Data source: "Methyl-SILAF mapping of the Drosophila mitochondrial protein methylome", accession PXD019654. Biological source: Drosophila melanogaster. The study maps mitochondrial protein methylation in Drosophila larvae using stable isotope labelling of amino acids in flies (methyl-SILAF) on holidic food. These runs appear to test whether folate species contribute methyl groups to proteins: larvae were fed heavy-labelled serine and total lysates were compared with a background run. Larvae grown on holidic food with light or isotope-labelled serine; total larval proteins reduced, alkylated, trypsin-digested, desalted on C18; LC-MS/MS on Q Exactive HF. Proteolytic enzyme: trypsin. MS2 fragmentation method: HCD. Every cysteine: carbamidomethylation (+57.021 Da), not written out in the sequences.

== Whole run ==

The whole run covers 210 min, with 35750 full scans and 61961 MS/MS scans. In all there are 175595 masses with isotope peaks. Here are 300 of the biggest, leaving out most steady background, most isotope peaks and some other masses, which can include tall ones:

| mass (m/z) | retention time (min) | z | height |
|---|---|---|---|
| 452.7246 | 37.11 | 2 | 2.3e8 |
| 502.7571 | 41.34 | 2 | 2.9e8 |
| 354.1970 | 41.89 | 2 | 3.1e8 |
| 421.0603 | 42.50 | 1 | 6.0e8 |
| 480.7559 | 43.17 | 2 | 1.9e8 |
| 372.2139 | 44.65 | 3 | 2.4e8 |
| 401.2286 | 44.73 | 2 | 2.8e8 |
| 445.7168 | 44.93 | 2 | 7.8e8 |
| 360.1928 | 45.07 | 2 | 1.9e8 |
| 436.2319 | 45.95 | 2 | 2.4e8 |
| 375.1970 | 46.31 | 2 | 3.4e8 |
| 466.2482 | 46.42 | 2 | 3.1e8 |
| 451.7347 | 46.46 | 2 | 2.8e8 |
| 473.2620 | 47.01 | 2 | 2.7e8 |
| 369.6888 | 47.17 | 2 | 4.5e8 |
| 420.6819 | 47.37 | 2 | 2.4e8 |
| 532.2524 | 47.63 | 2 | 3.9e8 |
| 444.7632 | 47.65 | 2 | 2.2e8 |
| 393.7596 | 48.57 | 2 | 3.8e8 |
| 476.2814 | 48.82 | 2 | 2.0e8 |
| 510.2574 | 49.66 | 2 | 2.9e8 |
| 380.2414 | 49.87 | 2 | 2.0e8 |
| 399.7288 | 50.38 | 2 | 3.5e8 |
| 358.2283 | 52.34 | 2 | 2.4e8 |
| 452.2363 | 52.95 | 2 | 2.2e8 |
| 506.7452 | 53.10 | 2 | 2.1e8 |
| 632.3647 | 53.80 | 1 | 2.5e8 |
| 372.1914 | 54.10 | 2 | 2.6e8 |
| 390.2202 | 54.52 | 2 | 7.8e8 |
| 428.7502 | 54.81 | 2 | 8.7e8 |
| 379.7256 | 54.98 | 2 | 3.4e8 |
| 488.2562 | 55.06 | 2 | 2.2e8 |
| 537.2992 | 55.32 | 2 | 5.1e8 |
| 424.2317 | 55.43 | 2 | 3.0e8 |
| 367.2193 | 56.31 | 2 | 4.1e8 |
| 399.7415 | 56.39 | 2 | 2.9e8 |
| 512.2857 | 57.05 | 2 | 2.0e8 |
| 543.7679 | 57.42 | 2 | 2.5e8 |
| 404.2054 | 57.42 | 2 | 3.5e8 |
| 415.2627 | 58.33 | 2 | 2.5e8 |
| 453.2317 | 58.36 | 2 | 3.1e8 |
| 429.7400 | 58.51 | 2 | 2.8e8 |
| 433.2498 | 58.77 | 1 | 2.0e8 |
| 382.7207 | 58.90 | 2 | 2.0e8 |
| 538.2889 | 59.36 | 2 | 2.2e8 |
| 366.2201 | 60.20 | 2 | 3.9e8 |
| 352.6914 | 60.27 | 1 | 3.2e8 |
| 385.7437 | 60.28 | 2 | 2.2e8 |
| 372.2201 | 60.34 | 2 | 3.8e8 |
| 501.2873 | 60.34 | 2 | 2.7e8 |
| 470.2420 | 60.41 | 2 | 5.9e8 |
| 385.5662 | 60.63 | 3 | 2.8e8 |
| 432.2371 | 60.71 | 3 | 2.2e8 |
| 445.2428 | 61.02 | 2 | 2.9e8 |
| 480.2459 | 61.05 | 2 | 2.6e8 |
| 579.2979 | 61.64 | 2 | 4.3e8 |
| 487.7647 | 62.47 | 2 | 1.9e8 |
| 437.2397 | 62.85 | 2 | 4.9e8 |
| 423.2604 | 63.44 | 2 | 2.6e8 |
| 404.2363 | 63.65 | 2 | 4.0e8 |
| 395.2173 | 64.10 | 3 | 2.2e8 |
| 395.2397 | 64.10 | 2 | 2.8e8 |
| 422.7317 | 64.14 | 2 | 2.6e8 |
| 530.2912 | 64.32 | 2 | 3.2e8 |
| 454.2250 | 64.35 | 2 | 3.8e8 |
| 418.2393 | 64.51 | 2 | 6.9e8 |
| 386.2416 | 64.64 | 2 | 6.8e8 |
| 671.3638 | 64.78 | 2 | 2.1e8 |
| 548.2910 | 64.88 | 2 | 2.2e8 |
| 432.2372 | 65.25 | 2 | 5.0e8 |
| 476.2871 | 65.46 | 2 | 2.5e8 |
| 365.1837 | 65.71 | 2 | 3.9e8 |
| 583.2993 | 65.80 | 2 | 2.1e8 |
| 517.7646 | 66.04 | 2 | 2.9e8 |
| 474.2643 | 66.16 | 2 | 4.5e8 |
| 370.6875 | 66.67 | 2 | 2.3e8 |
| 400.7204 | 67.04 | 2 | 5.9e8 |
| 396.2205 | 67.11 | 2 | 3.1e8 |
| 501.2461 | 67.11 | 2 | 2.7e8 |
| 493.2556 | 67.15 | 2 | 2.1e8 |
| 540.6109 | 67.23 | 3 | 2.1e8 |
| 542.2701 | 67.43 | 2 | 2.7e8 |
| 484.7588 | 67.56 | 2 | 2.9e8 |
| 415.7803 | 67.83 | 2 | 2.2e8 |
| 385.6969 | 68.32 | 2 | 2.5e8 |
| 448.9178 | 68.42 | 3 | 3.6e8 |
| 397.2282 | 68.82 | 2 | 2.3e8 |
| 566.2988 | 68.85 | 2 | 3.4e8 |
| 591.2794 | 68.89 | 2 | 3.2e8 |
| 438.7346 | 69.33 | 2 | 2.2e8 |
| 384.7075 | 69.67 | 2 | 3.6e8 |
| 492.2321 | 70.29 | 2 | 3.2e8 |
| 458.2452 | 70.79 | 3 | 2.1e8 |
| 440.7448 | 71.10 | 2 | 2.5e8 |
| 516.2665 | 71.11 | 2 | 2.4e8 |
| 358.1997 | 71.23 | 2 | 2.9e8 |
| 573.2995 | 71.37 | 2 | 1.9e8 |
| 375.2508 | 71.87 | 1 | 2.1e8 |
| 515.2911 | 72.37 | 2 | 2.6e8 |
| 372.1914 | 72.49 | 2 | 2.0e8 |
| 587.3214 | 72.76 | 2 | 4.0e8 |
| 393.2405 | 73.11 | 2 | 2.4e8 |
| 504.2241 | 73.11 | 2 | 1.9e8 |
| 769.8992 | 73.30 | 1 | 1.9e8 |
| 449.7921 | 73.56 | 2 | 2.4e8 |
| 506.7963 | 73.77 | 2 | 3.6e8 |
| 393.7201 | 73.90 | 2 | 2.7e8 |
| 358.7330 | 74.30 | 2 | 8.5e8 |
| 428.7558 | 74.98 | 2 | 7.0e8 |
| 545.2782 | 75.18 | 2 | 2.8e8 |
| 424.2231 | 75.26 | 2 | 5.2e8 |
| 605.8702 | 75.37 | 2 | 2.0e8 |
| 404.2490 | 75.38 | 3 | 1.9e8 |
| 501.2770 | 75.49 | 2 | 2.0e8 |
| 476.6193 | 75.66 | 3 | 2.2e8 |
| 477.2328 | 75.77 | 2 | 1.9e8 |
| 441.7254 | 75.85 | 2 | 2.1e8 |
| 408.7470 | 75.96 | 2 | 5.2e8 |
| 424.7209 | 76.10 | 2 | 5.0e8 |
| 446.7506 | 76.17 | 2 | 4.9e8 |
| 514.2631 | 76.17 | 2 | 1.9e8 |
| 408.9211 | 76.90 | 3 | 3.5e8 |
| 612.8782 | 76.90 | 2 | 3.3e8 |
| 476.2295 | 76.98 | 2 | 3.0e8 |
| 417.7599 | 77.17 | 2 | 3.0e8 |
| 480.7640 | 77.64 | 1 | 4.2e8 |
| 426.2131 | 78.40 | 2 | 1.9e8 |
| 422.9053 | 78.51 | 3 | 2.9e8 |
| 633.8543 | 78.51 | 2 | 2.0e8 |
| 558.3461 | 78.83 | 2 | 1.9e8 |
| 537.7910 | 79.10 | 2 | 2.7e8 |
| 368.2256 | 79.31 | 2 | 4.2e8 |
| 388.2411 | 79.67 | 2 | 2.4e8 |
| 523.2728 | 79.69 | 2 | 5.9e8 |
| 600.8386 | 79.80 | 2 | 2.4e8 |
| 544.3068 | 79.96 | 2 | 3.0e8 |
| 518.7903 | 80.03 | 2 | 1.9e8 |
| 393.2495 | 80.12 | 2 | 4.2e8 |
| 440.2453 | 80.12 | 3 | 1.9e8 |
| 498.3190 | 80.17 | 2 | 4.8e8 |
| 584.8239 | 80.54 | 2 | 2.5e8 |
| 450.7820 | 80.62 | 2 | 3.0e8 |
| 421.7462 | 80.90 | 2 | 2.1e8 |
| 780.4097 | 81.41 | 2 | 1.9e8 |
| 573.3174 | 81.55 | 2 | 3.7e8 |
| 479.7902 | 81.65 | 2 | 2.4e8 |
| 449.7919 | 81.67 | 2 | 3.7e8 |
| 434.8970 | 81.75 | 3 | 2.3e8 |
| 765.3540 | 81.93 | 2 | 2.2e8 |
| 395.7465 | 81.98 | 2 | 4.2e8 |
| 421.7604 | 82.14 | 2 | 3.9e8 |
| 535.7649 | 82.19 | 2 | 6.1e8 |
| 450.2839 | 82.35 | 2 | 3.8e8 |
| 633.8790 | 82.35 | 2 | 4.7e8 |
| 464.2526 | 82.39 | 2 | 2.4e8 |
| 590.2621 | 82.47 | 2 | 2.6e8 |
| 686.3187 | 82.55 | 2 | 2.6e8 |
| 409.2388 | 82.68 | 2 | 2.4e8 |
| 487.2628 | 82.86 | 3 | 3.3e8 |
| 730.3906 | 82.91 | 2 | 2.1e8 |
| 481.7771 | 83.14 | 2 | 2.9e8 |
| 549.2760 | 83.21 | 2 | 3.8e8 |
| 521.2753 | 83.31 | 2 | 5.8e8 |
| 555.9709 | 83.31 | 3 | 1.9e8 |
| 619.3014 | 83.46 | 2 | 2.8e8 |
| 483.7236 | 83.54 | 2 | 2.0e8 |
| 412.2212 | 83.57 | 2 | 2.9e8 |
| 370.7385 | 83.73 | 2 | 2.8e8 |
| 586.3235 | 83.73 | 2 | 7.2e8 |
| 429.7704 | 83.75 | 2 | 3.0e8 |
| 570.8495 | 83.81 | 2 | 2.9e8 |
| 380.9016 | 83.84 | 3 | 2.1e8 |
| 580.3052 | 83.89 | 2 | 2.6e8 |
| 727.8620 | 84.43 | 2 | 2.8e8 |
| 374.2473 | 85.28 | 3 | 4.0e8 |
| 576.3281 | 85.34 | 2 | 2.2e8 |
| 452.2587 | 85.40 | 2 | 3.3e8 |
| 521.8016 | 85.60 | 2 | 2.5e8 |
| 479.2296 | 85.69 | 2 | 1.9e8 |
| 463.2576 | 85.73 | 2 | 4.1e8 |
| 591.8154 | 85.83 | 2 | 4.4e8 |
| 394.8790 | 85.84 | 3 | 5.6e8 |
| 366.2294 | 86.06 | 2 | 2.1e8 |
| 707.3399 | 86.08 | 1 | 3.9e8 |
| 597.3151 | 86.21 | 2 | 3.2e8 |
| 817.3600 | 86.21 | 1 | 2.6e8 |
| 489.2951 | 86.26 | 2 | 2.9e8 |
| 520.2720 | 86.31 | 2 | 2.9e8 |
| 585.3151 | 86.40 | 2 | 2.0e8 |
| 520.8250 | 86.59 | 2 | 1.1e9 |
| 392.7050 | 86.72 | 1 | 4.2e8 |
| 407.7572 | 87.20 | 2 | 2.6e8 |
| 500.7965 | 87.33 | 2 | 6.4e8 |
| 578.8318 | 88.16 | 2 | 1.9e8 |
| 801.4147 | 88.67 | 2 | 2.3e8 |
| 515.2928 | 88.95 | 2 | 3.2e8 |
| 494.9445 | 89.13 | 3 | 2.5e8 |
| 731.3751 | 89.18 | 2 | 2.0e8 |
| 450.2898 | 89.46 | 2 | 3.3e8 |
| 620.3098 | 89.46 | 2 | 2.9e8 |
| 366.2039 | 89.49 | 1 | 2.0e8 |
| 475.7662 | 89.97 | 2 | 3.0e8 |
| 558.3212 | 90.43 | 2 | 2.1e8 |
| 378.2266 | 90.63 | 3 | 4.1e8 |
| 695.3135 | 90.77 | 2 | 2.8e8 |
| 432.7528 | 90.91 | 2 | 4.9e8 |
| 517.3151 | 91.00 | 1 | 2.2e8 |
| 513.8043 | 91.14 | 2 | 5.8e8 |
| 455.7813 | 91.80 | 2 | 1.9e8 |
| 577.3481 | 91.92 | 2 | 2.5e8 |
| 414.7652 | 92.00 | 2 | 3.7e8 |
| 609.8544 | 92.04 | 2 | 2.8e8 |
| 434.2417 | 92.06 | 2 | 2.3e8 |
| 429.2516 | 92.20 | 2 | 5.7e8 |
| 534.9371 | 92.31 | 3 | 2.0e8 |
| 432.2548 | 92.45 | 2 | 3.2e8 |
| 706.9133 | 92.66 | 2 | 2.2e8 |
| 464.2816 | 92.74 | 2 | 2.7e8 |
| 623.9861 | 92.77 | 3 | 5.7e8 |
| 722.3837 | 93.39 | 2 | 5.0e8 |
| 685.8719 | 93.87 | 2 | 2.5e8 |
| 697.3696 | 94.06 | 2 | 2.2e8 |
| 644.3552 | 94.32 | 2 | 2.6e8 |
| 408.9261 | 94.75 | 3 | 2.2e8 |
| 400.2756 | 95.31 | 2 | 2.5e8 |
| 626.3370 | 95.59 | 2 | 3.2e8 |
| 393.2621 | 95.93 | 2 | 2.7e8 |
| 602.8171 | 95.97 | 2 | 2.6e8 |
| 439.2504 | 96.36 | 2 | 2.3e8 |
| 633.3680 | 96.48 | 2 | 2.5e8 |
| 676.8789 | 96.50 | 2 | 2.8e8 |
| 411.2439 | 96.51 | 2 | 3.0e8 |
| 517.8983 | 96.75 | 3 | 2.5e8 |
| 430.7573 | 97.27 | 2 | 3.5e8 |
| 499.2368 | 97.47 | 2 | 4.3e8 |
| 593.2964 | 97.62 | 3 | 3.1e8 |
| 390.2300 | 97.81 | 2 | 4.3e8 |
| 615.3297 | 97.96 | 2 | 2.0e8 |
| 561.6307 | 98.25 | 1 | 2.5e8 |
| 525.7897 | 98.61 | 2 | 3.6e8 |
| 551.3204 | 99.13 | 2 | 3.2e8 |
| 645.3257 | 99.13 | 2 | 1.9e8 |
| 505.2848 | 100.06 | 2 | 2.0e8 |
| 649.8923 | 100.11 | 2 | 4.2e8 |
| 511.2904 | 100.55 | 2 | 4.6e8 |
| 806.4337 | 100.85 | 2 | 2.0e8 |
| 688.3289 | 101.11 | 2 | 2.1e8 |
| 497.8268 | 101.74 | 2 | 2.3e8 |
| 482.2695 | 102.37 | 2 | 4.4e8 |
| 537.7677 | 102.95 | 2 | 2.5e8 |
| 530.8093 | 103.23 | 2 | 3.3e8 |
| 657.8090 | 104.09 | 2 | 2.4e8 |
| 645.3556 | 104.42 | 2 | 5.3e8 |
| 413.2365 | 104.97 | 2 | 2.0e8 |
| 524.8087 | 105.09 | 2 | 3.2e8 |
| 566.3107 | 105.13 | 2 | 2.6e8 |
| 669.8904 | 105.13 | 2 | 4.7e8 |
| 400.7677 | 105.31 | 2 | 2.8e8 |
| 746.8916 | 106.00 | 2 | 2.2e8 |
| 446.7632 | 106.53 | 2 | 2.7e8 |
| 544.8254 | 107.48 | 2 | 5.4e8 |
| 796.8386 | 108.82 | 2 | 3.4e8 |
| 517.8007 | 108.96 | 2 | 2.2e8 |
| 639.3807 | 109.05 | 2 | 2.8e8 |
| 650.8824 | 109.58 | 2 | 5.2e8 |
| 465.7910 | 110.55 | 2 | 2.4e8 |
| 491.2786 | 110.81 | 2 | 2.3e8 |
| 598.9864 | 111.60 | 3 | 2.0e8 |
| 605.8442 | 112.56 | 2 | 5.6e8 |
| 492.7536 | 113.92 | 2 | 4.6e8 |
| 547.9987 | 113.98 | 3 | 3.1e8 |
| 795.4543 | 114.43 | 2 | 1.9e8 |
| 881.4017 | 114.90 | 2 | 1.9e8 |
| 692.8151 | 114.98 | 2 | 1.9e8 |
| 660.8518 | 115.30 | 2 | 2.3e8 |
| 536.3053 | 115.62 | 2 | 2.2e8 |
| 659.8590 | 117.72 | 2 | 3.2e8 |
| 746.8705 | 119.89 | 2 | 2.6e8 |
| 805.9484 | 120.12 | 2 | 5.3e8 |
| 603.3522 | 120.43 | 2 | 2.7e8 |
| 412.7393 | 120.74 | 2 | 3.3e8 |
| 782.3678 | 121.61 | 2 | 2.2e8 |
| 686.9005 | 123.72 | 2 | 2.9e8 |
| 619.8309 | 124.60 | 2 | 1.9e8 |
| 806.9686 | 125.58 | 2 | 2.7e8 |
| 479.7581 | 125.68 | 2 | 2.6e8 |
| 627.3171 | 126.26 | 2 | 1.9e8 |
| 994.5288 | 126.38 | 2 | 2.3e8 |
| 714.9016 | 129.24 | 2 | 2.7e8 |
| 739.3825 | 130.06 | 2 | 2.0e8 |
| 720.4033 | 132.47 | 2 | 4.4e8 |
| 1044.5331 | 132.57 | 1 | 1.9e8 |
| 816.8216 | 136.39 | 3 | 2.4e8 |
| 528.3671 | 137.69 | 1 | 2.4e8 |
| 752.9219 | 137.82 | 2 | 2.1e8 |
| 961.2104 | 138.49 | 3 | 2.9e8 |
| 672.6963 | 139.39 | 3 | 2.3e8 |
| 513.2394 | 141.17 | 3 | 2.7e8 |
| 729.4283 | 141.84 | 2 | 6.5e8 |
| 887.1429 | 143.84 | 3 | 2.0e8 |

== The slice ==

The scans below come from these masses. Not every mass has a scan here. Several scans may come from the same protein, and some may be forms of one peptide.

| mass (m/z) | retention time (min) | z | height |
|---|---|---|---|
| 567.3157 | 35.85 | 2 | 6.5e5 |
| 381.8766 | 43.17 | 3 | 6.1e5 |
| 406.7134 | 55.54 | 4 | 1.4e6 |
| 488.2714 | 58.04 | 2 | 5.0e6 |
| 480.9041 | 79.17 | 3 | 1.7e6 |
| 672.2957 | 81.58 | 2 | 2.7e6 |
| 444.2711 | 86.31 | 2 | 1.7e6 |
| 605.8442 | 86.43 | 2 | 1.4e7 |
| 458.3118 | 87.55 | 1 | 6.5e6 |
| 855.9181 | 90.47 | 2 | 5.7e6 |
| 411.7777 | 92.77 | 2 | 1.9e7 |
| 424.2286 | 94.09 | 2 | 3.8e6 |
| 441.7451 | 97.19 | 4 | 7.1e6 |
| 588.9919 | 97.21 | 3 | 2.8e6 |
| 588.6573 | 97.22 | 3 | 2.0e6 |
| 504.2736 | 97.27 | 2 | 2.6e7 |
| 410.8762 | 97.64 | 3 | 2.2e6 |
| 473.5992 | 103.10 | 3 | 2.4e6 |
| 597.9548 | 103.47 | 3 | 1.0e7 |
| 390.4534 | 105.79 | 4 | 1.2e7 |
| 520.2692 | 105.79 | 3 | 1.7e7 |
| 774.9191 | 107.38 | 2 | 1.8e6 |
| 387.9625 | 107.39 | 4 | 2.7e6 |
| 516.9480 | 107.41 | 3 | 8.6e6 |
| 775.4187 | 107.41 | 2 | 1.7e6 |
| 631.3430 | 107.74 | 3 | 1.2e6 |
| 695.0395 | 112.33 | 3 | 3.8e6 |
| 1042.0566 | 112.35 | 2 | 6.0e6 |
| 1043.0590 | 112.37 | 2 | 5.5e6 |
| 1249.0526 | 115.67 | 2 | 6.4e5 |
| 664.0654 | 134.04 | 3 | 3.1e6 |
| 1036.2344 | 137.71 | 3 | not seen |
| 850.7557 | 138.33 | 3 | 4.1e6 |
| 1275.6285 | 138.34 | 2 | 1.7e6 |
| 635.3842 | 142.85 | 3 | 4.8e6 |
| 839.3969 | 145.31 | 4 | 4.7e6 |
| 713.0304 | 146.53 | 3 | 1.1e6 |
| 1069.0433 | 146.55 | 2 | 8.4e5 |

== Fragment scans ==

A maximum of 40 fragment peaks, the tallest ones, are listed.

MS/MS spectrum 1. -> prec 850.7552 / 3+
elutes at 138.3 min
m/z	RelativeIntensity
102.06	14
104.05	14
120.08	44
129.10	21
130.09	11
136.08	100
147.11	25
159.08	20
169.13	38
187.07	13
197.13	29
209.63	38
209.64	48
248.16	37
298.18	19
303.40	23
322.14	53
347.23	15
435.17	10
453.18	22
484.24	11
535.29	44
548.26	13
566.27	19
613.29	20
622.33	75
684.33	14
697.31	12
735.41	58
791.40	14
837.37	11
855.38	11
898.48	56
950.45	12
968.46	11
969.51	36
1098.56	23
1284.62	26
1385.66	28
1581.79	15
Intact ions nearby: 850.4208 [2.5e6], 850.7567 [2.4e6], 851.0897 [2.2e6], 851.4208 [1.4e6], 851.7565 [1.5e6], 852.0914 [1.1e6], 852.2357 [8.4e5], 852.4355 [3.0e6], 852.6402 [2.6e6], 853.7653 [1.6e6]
Putative peptide: SAYMLMTGLPVTGEEAYISGMVTK via the M+1 peak (confident)
Source protein: Enoyl-CoA hydratase domain-containing protein 3, mitochondrial (Dmel\CG6984, Q7K1C3)
Peak assignments:
immonium E 102.06
immonium M 104.05
y1-H2O 129.10
y1-NH3 130.09
immonium Y 136.08
y1 147.11
b2 159.08
int PV-CO 169.13
int GE 187.07
int PV 197.13
y2 248.16
int PVT 298.18
b3 322.14
y3 347.23
b4-H2O 435.17
b4 453.18
int PVTGE 484.24
y5 535.29
b5-H2O 548.26
b5 566.27
int PVTGEE 613.29
y6 622.33
y13-H2O++ 684.33
b6 697.31
y7 735.41
y15++ 791.40
b8-H2O 837.37
b8 855.38
y8 898.48
b9-H2O 950.45
b9 968.46
y9 969.51
y10 1098.56
y12 1284.62
y13 1385.66
y15 1581.79

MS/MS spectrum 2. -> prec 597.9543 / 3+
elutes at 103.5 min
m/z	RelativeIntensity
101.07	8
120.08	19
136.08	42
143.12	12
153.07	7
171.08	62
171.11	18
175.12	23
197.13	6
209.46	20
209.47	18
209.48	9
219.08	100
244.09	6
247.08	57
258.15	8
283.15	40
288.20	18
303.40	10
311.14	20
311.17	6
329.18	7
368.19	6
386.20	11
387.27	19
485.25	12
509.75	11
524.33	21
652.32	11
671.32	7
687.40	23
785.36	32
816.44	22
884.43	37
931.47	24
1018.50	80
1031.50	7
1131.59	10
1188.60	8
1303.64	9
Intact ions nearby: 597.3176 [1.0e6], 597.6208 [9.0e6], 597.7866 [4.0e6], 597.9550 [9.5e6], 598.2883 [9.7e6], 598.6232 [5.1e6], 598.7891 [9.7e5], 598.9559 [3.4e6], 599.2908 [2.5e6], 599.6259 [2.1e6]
Putative peptide: unassigned

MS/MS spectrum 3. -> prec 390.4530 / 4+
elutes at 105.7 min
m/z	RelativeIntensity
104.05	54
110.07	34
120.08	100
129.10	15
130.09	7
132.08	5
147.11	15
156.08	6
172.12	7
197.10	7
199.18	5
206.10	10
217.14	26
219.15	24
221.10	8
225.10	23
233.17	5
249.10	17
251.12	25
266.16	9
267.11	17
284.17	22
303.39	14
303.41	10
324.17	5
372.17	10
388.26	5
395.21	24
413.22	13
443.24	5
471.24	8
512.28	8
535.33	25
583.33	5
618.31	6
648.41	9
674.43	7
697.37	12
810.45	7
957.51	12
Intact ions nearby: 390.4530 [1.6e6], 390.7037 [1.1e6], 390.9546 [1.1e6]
Putative peptide: MFVSHFINAVEHK (confident)
Source protein: FI01422p (Spn43Ab, A1Z6V5)
Peak assignments:
immonium M 104.05
immonium H 110.07
immonium F 120.08
y1-H2O 129.10
y1-NH3 130.09
y1 147.11
int SH-CO 197.10
int SH 225.10
int EH-H2O 249.10
a2 251.12
y2-H2O 266.16
int EH 267.11
y2 284.17
int VSH 324.17
int SHF 372.17
y3-H2O 395.21
y3 413.22
int FVSH 471.24
y4 512.28
y5 583.33
y6 697.37
y7 810.45
y8 957.51

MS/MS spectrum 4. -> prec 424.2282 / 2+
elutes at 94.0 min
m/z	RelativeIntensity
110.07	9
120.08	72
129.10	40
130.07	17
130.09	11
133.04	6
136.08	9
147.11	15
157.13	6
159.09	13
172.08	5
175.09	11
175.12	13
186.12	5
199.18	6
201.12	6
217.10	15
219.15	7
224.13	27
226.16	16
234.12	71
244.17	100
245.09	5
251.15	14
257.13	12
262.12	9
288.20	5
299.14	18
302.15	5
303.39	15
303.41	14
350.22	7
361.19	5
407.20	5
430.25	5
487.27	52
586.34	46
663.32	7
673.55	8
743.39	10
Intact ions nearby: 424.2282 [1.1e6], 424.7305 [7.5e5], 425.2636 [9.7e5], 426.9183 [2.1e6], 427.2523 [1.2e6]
Putative peptide: NFVGWPK (confident)
Source protein: NAD-dependent protein deacylase Sirt4 (Sirt4, Q8IRR5)
Peak assignments:
immonium F 120.08
y1-H2O 129.10
y1-NH3 130.09
y1 147.11
immonium W 159.09
y2-H2O 226.16
a2 234.12
y2 244.17
b2-NH3 245.09
b2 262.12
b3 361.19
y3 430.25
y4 487.27
y5 586.34

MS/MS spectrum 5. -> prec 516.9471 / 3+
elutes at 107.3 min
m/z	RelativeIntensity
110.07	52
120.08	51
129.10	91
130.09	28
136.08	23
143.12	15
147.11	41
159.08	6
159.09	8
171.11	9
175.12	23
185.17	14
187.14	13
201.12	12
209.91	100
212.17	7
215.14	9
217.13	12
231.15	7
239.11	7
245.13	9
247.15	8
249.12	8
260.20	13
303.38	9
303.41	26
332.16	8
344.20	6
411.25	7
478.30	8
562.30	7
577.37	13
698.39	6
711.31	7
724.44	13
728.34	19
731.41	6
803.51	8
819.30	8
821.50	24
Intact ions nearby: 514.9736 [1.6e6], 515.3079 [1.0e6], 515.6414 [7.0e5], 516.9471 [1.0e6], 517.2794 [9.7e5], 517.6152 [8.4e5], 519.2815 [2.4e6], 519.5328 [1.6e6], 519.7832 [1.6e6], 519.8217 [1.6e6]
Putative peptide: KFEADHPFVFAIK (confident)
Source protein: FI01422p (Spn43Ab, A1Z6V5)
Peak assignments:
immonium H 110.07
immonium F 120.08
y1-H2O 129.10
y1-NH3 130.09
y1 147.11
y2 260.20
int PFV 344.20
y7++ 411.25
y4 478.30
int PFVFA 562.30
y5 577.37
b6-NH3 711.31
y6 724.44
b6 728.34
y7 821.50

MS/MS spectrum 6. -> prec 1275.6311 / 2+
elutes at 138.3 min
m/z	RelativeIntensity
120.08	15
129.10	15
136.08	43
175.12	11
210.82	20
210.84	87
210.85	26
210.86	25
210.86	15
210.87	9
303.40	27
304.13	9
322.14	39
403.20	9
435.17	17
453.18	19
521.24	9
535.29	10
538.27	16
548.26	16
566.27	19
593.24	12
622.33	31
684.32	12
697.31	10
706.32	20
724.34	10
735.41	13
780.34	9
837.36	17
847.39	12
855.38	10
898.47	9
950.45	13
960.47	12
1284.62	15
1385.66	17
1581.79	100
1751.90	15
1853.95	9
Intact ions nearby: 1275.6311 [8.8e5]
Putative peptide: SAYMLMTGLPVTGEEAYISGMVTK via the M+1 peak (confident)
Source protein: Enoyl-CoA hydratase domain-containing protein 3, mitochondrial (Dmel\CG6984, Q7K1C3)
Peak assignments:
y1-H2O 129.10
immonium Y 136.08
b3-H2O 304.13
b3 322.14
int LMTG 403.20
b4-H2O 435.17
b4 453.18
y5 535.29
a5 538.27
b5-H2O 548.26
b5 566.27
y6 622.33
b6 697.31
y7 735.41
b7-H2O 780.34
b8-H2O 837.36
b8 855.38
y8 898.47
b9-H2O 950.45
y12 1284.62
y13 1385.66
y15 1581.79
y17 1751.90

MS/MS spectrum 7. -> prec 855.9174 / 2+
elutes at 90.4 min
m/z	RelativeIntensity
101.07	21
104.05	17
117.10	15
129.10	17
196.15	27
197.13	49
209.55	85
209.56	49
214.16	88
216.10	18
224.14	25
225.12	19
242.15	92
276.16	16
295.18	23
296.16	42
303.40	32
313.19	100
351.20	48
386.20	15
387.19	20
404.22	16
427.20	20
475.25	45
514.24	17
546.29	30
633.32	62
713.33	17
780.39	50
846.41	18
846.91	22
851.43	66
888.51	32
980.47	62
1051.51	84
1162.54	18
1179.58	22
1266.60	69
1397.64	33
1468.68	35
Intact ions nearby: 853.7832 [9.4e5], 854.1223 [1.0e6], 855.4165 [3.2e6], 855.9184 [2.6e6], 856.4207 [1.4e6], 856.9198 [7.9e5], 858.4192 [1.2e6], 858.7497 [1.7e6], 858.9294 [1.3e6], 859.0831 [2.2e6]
Putative peptide: QLAMSQAEAFSAAQEK via the M+1 peak (confident)
Source protein: Enoyl-CoA hydratase domain-containing protein 3, mitochondrial (Dmel\CG6984, Q7K1C3)
Peak assignments:
a1 101.07
immonium M 104.05
y1-H2O 129.10
a2 214.16
int SQ 216.10
b2-H2O 224.14
b2-NH3 225.12
b2 242.15
y2 276.16
b3-H2O 295.18
b3-NH3 296.16
b3 313.19
y3-H2O 386.20
y3-NH3 387.19
y3 404.22
b4-NH3 427.20
y4 475.25
b5-NH3 514.24
y5 546.29
y6 633.32
b7-NH3 713.33
y7 780.39
p-H2O++ 846.41
p-NH3++ 846.91
y8 851.43
y9 980.47
y10 1051.51
y11-NH3 1162.54
y11 1179.58
y12 1266.60
y13 1397.64
y14 1468.68

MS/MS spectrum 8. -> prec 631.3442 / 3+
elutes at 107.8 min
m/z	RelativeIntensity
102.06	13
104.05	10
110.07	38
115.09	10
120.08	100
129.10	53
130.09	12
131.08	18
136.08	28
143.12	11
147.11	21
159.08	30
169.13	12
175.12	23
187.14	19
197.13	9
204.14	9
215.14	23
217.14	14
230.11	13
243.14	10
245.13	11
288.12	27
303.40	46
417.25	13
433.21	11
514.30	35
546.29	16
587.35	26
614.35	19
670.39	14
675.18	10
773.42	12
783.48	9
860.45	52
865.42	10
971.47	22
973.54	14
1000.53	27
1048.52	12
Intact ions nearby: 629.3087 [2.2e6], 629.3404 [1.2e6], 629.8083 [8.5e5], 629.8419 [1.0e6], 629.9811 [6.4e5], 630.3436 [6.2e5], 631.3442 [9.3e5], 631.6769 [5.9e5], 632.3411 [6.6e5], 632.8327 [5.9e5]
Putative peptide: TQAAEHNLMIIGVPNVGK (fairly confident)
Source protein: Mitochondrial ribosome-associated GTPase 1 (CG17141, Q9VCU5)
Peak assignments:
immonium E 102.06
immonium M 104.05
immonium H 110.07
y1-H2O 129.10
y1-NH3 130.09
y1 147.11
y2 204.14
b2 230.11
y4 417.25
y5 514.30
y7 670.39
y8 783.48
b8 865.42

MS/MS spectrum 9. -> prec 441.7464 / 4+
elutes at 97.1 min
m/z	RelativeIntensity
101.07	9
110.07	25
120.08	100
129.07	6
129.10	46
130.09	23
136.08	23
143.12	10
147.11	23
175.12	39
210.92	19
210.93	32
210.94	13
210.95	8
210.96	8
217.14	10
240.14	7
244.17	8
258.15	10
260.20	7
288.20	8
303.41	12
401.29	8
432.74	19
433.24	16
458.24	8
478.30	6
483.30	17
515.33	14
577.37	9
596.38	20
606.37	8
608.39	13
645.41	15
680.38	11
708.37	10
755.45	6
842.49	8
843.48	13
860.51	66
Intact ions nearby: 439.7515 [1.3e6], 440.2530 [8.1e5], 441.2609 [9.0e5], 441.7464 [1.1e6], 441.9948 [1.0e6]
Against scan 5, the neutral mass is about 215.14 Da heavier. The peaks in common include scan 5's y1, y2, y4 and y5.
Putative peptide: SKKFEADHPFVFAIK (fairly confident)
Source protein: FI01422p (Spn43Ab, A1Z6V5)
Peak assignments:
immonium H 110.07
immonium F 120.08
y1-H2O 129.10
y1-NH3 130.09
y1 147.11
y2 260.20
y4 478.30
y5 577.37

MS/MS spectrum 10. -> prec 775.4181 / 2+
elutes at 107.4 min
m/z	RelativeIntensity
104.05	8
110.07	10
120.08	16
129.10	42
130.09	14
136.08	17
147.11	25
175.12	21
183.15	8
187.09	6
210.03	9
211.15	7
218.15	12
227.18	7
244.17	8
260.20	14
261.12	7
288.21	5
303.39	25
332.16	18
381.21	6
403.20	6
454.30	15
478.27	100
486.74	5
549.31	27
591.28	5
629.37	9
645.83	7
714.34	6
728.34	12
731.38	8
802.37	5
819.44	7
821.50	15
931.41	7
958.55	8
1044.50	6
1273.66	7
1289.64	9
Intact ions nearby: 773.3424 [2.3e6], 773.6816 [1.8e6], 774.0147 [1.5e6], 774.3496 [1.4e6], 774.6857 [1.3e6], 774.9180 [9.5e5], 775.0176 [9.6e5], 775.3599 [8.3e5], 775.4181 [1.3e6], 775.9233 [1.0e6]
Putative peptide: KFEADHPFVFAIK via the M+1 peak (confident)
Source protein: FI01422p (Spn43Ab, A1Z6V5)
Peak assignments:
immonium H 110.07
immonium F 120.08
y1-H2O 129.10
y1-NH3 130.09
y1 147.11
y2 260.20
b8++ 486.74
b5 591.28
b6 728.34
y7 821.50
y8 958.55
y11 1273.66
b11 1289.64

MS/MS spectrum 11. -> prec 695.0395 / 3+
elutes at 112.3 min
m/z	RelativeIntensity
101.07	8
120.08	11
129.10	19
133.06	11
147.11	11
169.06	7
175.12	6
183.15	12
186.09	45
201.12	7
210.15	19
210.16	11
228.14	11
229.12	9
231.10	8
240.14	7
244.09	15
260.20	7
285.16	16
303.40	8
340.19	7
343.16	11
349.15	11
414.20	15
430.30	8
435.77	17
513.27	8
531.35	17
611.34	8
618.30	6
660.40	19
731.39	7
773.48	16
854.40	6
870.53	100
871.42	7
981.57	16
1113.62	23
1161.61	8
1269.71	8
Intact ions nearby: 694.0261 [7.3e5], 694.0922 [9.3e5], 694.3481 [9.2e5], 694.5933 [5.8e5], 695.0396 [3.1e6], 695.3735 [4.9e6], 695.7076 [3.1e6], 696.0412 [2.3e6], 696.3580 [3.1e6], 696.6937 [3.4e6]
Putative peptide: ANVEVTEAGVDQPLETGLLK (confident)
Source protein: FI01422p (Spn43Ab, A1Z6V5)
Peak assignments:
immonium Q 101.07
y1-H2O 129.10
y1 147.11
b2-NH3 169.06
b2 186.09
int VT 201.12
int AGV 228.14
int VE 229.12
int TE 231.10
int DQ 244.09
y2 260.20
b3 285.16
int PLE 340.19
int NVE 343.16
b4 414.20
y4 430.30
y8++ 435.77
b5 513.27
y5 531.35
int PLETGL 611.34
y6 660.40
y7 773.48
b9-NH3 854.40
y8 870.53
b9 871.42
y9-NH3 981.57
y10 1113.62
y12 1269.71

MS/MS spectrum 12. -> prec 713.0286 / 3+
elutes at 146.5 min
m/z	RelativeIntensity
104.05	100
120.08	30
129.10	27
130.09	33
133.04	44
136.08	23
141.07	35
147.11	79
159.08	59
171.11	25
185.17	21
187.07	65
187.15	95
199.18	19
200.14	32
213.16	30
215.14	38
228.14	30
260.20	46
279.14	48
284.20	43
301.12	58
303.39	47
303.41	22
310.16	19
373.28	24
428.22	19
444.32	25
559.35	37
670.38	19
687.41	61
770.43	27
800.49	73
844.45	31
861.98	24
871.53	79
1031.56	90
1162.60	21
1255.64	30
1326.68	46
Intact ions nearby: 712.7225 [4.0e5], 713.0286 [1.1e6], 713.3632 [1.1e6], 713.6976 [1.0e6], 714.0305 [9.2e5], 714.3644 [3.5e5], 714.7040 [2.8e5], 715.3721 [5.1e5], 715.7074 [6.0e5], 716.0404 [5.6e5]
Putative peptide: TLNSLSLDMMCALQDALLK (confident)
Source protein: Enoyl-CoA hydratase domain-containing protein 3, mitochondrial (Dmel\CG6984, Q7K1C3)
Peak assignments:
immonium M 104.05
y1-H2O 129.10
y1-NH3 130.09
immonium C(cam) 133.04
y1 147.11
int DA-CO 159.08
int DA 187.07
y3++ 187.15
int LN-CO 200.14
b2 215.14
int LN 228.14
y2 260.20
y3 373.28
int ALQD 428.22
y4 444.32
y5 559.35
y6-NH3 670.38
y6 687.41
y7 800.49
b8 844.45
y8 871.53
y9 1031.56
y10 1162.60

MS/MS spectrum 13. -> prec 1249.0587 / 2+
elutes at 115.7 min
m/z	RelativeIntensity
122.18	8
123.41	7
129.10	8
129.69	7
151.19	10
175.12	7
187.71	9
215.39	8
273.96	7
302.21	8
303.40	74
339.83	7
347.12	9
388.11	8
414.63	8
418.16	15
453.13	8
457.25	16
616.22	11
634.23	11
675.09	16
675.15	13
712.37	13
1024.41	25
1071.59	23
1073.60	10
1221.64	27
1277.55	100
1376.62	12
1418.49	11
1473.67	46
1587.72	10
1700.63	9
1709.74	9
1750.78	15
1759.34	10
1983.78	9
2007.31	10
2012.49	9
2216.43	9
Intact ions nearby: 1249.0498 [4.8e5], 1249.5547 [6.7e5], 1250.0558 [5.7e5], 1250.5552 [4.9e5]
Putative peptide: no confident match

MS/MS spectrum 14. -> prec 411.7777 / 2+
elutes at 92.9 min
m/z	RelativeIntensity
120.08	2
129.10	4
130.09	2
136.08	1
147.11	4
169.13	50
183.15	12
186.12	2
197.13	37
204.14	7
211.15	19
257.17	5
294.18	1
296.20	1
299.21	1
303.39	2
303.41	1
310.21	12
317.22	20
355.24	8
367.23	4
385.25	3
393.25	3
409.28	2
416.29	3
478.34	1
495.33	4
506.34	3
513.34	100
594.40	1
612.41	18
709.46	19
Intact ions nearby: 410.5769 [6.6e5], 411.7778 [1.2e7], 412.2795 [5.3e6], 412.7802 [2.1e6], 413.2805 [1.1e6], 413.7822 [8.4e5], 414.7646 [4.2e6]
Putative peptide: LPVPVLGK (confident)
Source protein: Enoyl-CoA hydratase domain-containing protein 3, mitochondrial (Dmel\CG6984, Q7K1C3)
Peak assignments:
y1-H2O 129.10
y1-NH3 130.09
y1 147.11
int PV-CO 169.13
a2 183.15
y2-H2O 186.12
int PV 197.13
y2 204.14
b2 211.15
y5++ 257.17
int PVP 294.18
int VPV 296.20
y3-H2O 299.21
b3 310.21
y3 317.22
y7++ 355.24
int PVLG 367.23
int PVPV 393.25
int VPVL 409.28
y4 416.29
a5 478.34
b5 506.34
y5 513.34
y6 612.41
y7 709.46

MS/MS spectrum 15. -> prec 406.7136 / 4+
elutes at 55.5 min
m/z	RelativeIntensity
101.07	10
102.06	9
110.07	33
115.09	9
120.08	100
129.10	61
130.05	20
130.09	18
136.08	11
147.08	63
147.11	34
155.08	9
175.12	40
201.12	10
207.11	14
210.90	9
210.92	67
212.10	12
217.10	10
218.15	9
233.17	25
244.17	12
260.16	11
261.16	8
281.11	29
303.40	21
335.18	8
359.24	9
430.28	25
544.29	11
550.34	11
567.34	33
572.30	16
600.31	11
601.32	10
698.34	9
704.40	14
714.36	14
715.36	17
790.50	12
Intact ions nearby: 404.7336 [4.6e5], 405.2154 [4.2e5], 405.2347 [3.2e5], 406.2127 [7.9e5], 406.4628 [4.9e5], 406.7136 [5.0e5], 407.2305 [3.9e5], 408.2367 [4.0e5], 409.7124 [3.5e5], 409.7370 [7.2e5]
Putative peptide: FSATQPNATHHALAR via the M+2 peak (fairly confident)
Source protein: NAD-dependent protein deacylase Sirt4 (Sirt4, Q8IRR5)
Peak assignments:
immonium Q 101.07
immonium H 110.07
immonium F 120.08
y1 175.12
a2 207.11
b2-H2O 217.10
y3 359.24
y4 430.28
y10++ 544.29
y5 567.34
y6 704.40
b14-H2O++ 715.36

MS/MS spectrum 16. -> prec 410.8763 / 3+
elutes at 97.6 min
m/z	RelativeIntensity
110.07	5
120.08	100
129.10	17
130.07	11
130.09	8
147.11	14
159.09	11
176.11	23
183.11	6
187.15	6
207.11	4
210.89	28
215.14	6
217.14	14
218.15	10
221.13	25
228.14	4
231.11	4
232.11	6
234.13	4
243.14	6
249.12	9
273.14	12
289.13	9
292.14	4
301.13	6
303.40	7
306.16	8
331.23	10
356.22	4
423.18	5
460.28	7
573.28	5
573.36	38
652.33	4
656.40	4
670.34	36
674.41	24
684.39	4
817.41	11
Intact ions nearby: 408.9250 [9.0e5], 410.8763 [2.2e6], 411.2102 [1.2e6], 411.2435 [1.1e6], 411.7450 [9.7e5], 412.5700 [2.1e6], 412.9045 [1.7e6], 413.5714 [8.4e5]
Putative peptide: INWFPGHMTK (confident)
Source protein: Mitochondrial ribosome-associated GTPase 1 (CG17141, Q9VCU5)
Peak assignments:
immonium H 110.07
immonium F 120.08
y1-H2O 129.10
y1-NH3 130.09
y1 147.11
immonium W 159.09
b2 228.14
int PGH 292.14
int PGHM 423.18
y5 573.28
y6-H2O 652.33
y6 670.34
y7 817.41

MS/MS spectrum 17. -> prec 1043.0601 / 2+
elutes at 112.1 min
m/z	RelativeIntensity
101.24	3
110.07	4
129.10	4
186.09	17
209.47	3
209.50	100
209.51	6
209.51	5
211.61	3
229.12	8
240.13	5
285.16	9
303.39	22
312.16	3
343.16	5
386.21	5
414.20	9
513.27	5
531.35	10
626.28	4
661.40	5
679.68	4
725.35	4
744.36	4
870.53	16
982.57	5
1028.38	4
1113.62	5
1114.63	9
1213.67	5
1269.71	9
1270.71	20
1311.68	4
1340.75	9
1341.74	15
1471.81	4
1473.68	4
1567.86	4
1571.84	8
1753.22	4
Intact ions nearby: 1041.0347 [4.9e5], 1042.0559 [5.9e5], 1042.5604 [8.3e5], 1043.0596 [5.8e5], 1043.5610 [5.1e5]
Putative peptide: ANVEVTEAGVDQPLETGLLK via the M+2 peak (fairly confident)
Source protein: FI01422p (Spn43Ab, A1Z6V5)
Peak assignments:
y1-H2O 129.10
b2 186.09
b3 285.16
int NVE 343.16
a4 386.21
b4 414.20
b5 513.27
y5 531.35
b7-H2O 725.35
y8 870.53
y10 1113.62
y10 13C 1114.63
y12 1269.71
y12 13C 1270.71
y13 1340.75
y13 13C 1341.74

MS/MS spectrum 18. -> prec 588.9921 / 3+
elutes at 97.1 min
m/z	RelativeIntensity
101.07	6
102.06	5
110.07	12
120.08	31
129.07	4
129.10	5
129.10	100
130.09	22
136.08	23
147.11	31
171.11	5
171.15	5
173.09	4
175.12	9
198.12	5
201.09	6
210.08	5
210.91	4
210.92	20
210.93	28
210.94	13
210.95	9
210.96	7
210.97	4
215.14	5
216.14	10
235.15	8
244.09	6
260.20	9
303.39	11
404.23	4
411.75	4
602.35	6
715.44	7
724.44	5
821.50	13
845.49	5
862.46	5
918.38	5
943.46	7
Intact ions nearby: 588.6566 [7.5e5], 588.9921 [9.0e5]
Putative peptide: SKKFEADHPFVFAIK via the M+1 peak (fairly confident)
Source protein: FI01422p (Spn43Ab, A1Z6V5)
Peak assignments:
immonium E 102.06
immonium H 110.07
immonium F 120.08
y1-H2O 129.10
y1-NH3 130.09
y1 147.11
b2-H2O 198.12
b2 216.14
y2 260.20
y6 724.44
y7 821.50
b8 943.46

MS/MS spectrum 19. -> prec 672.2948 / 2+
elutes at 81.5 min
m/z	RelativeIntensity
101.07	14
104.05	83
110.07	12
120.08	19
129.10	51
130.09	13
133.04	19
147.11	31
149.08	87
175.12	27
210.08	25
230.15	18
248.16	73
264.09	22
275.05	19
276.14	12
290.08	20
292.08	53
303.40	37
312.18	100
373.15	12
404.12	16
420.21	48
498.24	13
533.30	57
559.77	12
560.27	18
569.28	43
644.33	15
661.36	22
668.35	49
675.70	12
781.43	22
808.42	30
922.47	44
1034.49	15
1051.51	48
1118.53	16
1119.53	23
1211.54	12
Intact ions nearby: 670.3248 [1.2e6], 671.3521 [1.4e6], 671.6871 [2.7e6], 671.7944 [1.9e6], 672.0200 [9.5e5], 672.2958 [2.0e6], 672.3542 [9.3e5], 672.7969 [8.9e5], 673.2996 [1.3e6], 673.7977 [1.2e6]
Putative peptide: MCENFQLGDTK via the M+1 peak (confident)
Source protein: Enoyl-CoA hydratase domain-containing protein 3, mitochondrial (Dmel\CG6984, Q7K1C3)
Peak assignments:
immonium Q 101.07
immonium M 104.05
immonium F 120.08
y1-H2O 129.10
y1-NH3 130.09
immonium C(cam) 133.04
y1 147.11
y2-H2O 230.15
y2 248.16
a2 264.09
int FQ 276.14
int CE 290.08
b2 292.08
int CEN 404.12
y4 420.21
y5 533.30
y6-NH3 644.33
y6 661.36
y7 808.42
y8 922.47
y9-NH3 1034.49
y9 1051.51
y10 1211.54

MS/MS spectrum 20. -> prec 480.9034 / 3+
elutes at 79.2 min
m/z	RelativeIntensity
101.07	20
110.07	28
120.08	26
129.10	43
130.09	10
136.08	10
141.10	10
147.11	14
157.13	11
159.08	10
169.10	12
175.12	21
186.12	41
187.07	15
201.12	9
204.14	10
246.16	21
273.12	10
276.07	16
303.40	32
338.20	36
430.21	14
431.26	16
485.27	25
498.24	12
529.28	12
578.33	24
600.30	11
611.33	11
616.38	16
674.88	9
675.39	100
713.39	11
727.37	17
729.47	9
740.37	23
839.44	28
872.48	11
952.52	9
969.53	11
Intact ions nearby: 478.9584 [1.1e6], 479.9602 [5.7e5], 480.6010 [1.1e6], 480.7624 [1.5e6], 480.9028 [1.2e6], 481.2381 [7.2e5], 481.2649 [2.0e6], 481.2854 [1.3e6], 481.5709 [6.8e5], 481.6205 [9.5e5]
Putative peptide: NVDCIVEIHDAR (confident)
Source protein: Mitochondrial ribosome-associated GTPase 1 (CG17141, Q9VCU5)
Peak assignments:
immonium H 110.07
y1 175.12
a2 186.12
y2 246.16
y4 498.24
y5 611.33
y6 740.37
y7 839.44
y8 952.52

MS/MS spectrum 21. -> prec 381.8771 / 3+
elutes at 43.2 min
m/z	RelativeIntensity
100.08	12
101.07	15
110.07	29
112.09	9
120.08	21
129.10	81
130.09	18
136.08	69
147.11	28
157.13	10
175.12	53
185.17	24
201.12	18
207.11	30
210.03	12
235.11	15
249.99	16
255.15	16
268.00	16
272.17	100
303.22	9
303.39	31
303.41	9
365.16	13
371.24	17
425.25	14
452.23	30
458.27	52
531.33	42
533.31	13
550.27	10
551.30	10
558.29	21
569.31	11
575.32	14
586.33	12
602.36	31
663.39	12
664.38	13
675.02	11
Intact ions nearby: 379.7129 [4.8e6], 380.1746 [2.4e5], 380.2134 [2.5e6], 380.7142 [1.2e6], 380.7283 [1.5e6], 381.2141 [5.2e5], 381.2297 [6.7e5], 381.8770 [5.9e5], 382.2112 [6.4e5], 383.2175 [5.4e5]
Putative peptide: KVNTDQSVPR (confident)
Source protein: Protein ref(2)P (ref(2)P, P14199)
Peak assignments:
immonium Q 101.07
immonium R-NH3 112.09
y1 175.12
y2-NH3 255.15
y2 272.17
y3 371.24
b4-H2O 425.25
y4 458.27
b5 558.29
y5-NH3 569.31
y5 586.33

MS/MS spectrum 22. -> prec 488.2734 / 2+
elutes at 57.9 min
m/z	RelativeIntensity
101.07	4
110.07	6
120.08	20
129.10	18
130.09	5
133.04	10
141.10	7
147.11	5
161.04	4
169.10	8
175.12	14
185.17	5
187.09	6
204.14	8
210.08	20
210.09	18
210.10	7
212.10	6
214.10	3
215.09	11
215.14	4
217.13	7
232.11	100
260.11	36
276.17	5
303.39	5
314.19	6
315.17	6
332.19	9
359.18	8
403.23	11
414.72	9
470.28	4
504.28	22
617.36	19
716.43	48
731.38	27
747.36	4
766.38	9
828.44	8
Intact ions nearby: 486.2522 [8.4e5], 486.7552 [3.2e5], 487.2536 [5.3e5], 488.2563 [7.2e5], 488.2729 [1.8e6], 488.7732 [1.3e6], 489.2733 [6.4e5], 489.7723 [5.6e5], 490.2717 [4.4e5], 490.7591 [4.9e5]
Putative peptide: CVVLTAQGK (fairly confident)
Source protein: Enoyl-CoA hydratase domain-containing protein 3, mitochondrial (Dmel\CG6984, Q7K1C3)
Peak assignments:
immonium Q 101.07
y1-H2O 129.10
y1-NH3 130.09
a1 133.04
y1 147.11
y2 204.14
int LT 215.14
a2 232.11
b2 260.11
y3-H2O 314.19
y3-NH3 315.17
y3 332.19
b3 359.18
y4 403.23
y5 504.28
y6 617.36
y7 716.43

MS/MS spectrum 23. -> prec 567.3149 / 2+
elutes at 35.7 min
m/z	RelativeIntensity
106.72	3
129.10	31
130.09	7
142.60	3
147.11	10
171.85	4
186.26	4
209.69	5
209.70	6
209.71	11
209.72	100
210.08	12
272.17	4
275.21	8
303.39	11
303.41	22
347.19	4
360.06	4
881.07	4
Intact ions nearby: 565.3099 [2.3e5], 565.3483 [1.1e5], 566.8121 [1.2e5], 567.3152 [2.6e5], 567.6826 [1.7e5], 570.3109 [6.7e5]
Putative peptide: not identified

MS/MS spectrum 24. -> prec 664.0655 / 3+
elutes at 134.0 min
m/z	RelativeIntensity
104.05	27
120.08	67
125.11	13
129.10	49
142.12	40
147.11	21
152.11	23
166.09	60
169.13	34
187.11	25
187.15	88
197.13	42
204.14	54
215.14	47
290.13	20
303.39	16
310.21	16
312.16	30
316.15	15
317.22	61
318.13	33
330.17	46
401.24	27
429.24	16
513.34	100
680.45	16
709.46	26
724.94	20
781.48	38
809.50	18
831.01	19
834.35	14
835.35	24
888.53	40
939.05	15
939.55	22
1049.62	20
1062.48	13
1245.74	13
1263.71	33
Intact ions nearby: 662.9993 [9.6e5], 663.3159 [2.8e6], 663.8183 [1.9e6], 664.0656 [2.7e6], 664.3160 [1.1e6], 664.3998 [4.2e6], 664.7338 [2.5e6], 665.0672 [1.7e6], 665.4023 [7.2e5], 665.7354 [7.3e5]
Against scan 14, this peptide measures about 1167.63 Da heavier. Shared peaks include scan 14's y1, y2, y3, y5 and y7. Shifted by that mass, divided by the ion's charge: scan 14's y7++ to 939.05 (y17++ here).
Putative peptide: LTDVINDIQRLPVPVLGK (confident)
Source protein: Enoyl-CoA hydratase domain-containing protein 3, mitochondrial (Dmel\CG6984, Q7K1C3)
Peak assignments:
y1-H2O 129.10
y1 147.11
y2-NH3 187.11
a2 187.15
b2-H2O 197.13
y2 204.14
b2 215.14
int LPV 310.21
b3-H2O 312.16
int TDV 316.15
y3 317.22
b3 330.17
a4 401.24
b4 429.24
y5 513.34
y7 709.46
y13++ 724.94
y14++ 781.48
y15++ 831.01
y16++ 888.53
y17++ 939.05
y17++ 13C 939.55
b11-H2O 1263.71

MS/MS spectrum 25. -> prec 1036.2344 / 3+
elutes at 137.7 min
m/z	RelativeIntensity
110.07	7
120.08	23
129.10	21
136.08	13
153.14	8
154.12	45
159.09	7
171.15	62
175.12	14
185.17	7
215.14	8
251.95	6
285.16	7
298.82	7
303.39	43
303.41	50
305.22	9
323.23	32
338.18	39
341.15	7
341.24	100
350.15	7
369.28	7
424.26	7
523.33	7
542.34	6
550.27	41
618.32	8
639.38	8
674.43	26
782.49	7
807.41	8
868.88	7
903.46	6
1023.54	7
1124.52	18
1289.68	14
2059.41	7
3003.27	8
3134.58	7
Putative peptide: LEDFLLSKPNVLVLTGAGISTESGIPDYR via the M+2 peak (tentative)
Source protein: NAD-dependent protein deacylase Sirt4 (Sirt4, Q8IRR5), if the peptide is right
Peak assignments:
immonium F 120.08
immonium Y 136.08
y1 175.12
a2 215.14
y2 338.18
int PNVL 424.26
int PNVLV 523.33
y4 550.27
b5 618.32
y7 807.41
y10 1124.52

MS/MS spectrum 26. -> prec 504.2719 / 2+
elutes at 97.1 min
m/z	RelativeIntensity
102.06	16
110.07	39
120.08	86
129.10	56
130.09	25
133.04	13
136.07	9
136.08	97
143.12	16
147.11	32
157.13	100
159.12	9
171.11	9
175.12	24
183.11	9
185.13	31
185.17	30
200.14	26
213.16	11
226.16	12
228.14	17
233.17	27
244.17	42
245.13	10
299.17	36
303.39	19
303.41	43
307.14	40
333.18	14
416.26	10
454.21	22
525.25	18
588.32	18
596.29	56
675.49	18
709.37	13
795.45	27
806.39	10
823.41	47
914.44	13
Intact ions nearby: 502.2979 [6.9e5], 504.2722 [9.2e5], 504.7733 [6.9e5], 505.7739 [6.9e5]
Putative peptide: AINIAAFCK (confident)
Source protein: Large ribosomal subunit protein uL11m (mRpL11, Q9VFJ2)
Peak assignments:
immonium F 120.08
y1-H2O 129.10
y1-NH3 130.09
immonium C(cam) 133.04
y1 147.11
a2 157.13
b2 185.13
int IN-CO 200.14
int IN 228.14
b3 299.17
y2 307.14
y3 454.21
y4 525.25
y5 596.29
y6 709.37
y7-NH3 806.39
y7 823.41

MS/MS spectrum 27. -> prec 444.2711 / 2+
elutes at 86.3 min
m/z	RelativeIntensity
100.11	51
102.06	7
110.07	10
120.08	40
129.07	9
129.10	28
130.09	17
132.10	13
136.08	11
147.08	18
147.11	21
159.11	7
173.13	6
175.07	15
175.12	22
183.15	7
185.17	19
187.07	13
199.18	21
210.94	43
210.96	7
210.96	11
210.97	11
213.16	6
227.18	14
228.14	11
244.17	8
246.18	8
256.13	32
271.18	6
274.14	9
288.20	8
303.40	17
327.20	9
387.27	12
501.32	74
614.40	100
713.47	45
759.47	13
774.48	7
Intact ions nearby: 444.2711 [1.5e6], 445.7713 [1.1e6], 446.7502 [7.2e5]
Putative peptide: SSVINVLR (confident)
Source protein: Mitochondrial ribosome-associated GTPase 1 (CG17141, Q9VCU5)
Peak assignments:
a2 147.08
b2 175.07
y1 175.12
int VI-CO 185.17
int VI 213.16
int IN 228.14
b3-H2O 256.13
y2-NH3 271.18
b3 274.14
y2 288.20
int VIN 327.20
y3 387.27
y4 501.32
y5 614.40
y6 713.47

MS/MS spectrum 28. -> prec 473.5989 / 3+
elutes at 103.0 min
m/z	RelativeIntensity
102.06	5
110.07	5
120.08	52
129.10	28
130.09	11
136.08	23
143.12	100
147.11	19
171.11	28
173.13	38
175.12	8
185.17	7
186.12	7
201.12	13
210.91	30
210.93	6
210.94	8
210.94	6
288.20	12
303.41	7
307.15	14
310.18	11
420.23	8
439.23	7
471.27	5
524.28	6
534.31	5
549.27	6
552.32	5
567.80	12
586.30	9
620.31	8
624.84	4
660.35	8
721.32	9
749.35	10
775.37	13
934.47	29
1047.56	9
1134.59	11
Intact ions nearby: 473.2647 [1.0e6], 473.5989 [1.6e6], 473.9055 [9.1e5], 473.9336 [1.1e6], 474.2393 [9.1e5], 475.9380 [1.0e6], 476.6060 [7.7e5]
Putative peptide: AVISLGKEFYYK via the M+1 peak (confident)
Source protein: Enoyl-CoA hydratase domain-containing protein 3, mitochondrial (Dmel\CG6984, Q7K1C3)
Peak assignments:
immonium E 102.06
immonium F 120.08
y1-H2O 129.10
y1-NH3 130.09
immonium Y 136.08
a2 143.12
y1 147.11
b2 171.11
int IS-CO 173.13
int GK 186.12
int IS 201.12
y2 310.18
y6++ 439.23
y8++ 524.28
y9++ 567.80
y4 620.31
y5 749.35
y7 934.47
y8 1047.56
y9 1134.59

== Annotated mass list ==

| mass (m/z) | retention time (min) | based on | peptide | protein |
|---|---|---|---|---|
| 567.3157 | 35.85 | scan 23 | unassigned | - |
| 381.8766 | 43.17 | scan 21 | KVNTDQSVPR | ref(2)P |
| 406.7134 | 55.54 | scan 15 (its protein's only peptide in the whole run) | FSATQPNATHHALAR via the M+2 peak | Sirt4 (rests on one peptide) |
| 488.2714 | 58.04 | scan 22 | CVVLTAQGK | Enoyl-CoA hydratase domain-containing protein 3, mitochondrial (Q7K1C3) |
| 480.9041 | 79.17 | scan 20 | NVDCIVEIHDAR | CG17141 |
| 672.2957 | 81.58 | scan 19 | MCENFQLGDTK via the M+1 peak | Enoyl-CoA hydratase domain-containing protein 3, mitochondrial (Q7K1C3) |
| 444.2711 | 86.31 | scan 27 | SSVINVLR | CG17141 |
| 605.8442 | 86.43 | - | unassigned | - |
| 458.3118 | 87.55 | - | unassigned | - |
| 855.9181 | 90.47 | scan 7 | QLAMSQAEAFSAAQEK via the M+1 peak | Enoyl-CoA hydratase domain-containing protein 3, mitochondrial (Q7K1C3) |
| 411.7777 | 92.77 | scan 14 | LPVPVLGK | Enoyl-CoA hydratase domain-containing protein 3, mitochondrial (Q7K1C3) |
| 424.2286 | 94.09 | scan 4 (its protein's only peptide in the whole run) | NFVGWPK | Sirt4 (rests on one peptide) |
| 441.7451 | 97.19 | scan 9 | SKKFEADHPFVFAIK | Spn43Ab |
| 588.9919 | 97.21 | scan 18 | SKKFEADHPFVFAIK via the M+1 peak | Spn43Ab |
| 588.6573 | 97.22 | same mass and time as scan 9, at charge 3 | SKKFEADHPFVFAIK | Spn43Ab |
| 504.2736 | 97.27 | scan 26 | AINIAAFCK | mRpL11 |
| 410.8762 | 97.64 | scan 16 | INWFPGHMTK | CG17141 |
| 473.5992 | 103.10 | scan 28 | AVISLGKEFYYK via the M+1 peak | Enoyl-CoA hydratase domain-containing protein 3, mitochondrial (Q7K1C3) |
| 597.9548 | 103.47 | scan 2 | unassigned | - |
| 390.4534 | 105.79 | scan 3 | MFVSHFINAVEHK | Spn43Ab |
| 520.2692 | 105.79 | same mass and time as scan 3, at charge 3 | MFVSHFINAVEHK | Spn43Ab |
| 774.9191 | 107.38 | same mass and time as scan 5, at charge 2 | KFEADHPFVFAIK | Spn43Ab |
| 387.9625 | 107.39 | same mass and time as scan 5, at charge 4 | KFEADHPFVFAIK | Spn43Ab |
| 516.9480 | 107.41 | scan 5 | KFEADHPFVFAIK | Spn43Ab |
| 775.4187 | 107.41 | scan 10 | KFEADHPFVFAIK via the M+1 peak | Spn43Ab |
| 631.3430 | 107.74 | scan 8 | TQAAEHNLMIIGVPNVGK | CG17141 |
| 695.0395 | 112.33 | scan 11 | ANVEVTEAGVDQPLETGLLK | Spn43Ab |
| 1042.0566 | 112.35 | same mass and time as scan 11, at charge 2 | ANVEVTEAGVDQPLETGLLK | Spn43Ab |
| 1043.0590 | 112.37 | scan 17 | ANVEVTEAGVDQPLETGLLK via the M+2 peak | Spn43Ab |
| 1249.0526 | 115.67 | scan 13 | unassigned | - |
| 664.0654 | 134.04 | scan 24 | LTDVINDIQRLPVPVLGK | Enoyl-CoA hydratase domain-containing protein 3, mitochondrial (Q7K1C3) |
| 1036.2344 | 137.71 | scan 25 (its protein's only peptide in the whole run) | LEDFLLSKPNVLVLTGAGISTESGIPDYR via the M+2 peak (uncertain) | Sirt4, if the peptide is right (rests on one peptide) |
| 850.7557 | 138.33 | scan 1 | SAYMLMTGLPVTGEEAYISGMVTK via the M+1 peak | Enoyl-CoA hydratase domain-containing protein 3, mitochondrial (Q7K1C3) |
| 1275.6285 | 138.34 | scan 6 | SAYMLMTGLPVTGEEAYISGMVTK via the M+1 peak | Enoyl-CoA hydratase domain-containing protein 3, mitochondrial (Q7K1C3) |
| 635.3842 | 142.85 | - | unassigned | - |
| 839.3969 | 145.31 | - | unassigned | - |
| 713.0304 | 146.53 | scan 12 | TLNSLSLDMMCALQDALLK | Enoyl-CoA hydratase domain-containing protein 3, mitochondrial (Q7K1C3) |
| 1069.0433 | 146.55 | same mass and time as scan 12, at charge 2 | TLNSLSLDMMCALQDALLK | Enoyl-CoA hydratase domain-containing protein 3, mitochondrial (Q7K1C3) |

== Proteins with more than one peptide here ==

- Scans 1, 6, 7, 12, 14, 19, 22, 24 and 28: 8 peptides of Enoyl-CoA hydratase domain-containing protein 3, mitochondrial (Dmel\CG6984, Q7K1C3). These scans cover residues 52-70, 79-87, 112-129, 183-206 and 230-268 of its 285 residues.
- Scans 3, 5, 9, 10, 11, 17 and 18: 4 peptides of FI01422p (Spn43Ab, A1Z6V5). These scans cover residues 324-356 and 362-376 of its 393 residues.
- Scans 4 and 15: 2 peptides of NAD-dependent protein deacylase Sirt4 (Sirt4, Q8IRR5). These scans cover residues 100-121 of its 312 residues. Scan 25 may belong here too.
- Scans 8, 16, 20 and 27: 4 peptides of Mitochondrial ribosome-associated GTPase 1 (CG17141, Q9VCU5). These scans cover residues 20-29, 40-51 and 138-163 of its 323 residues.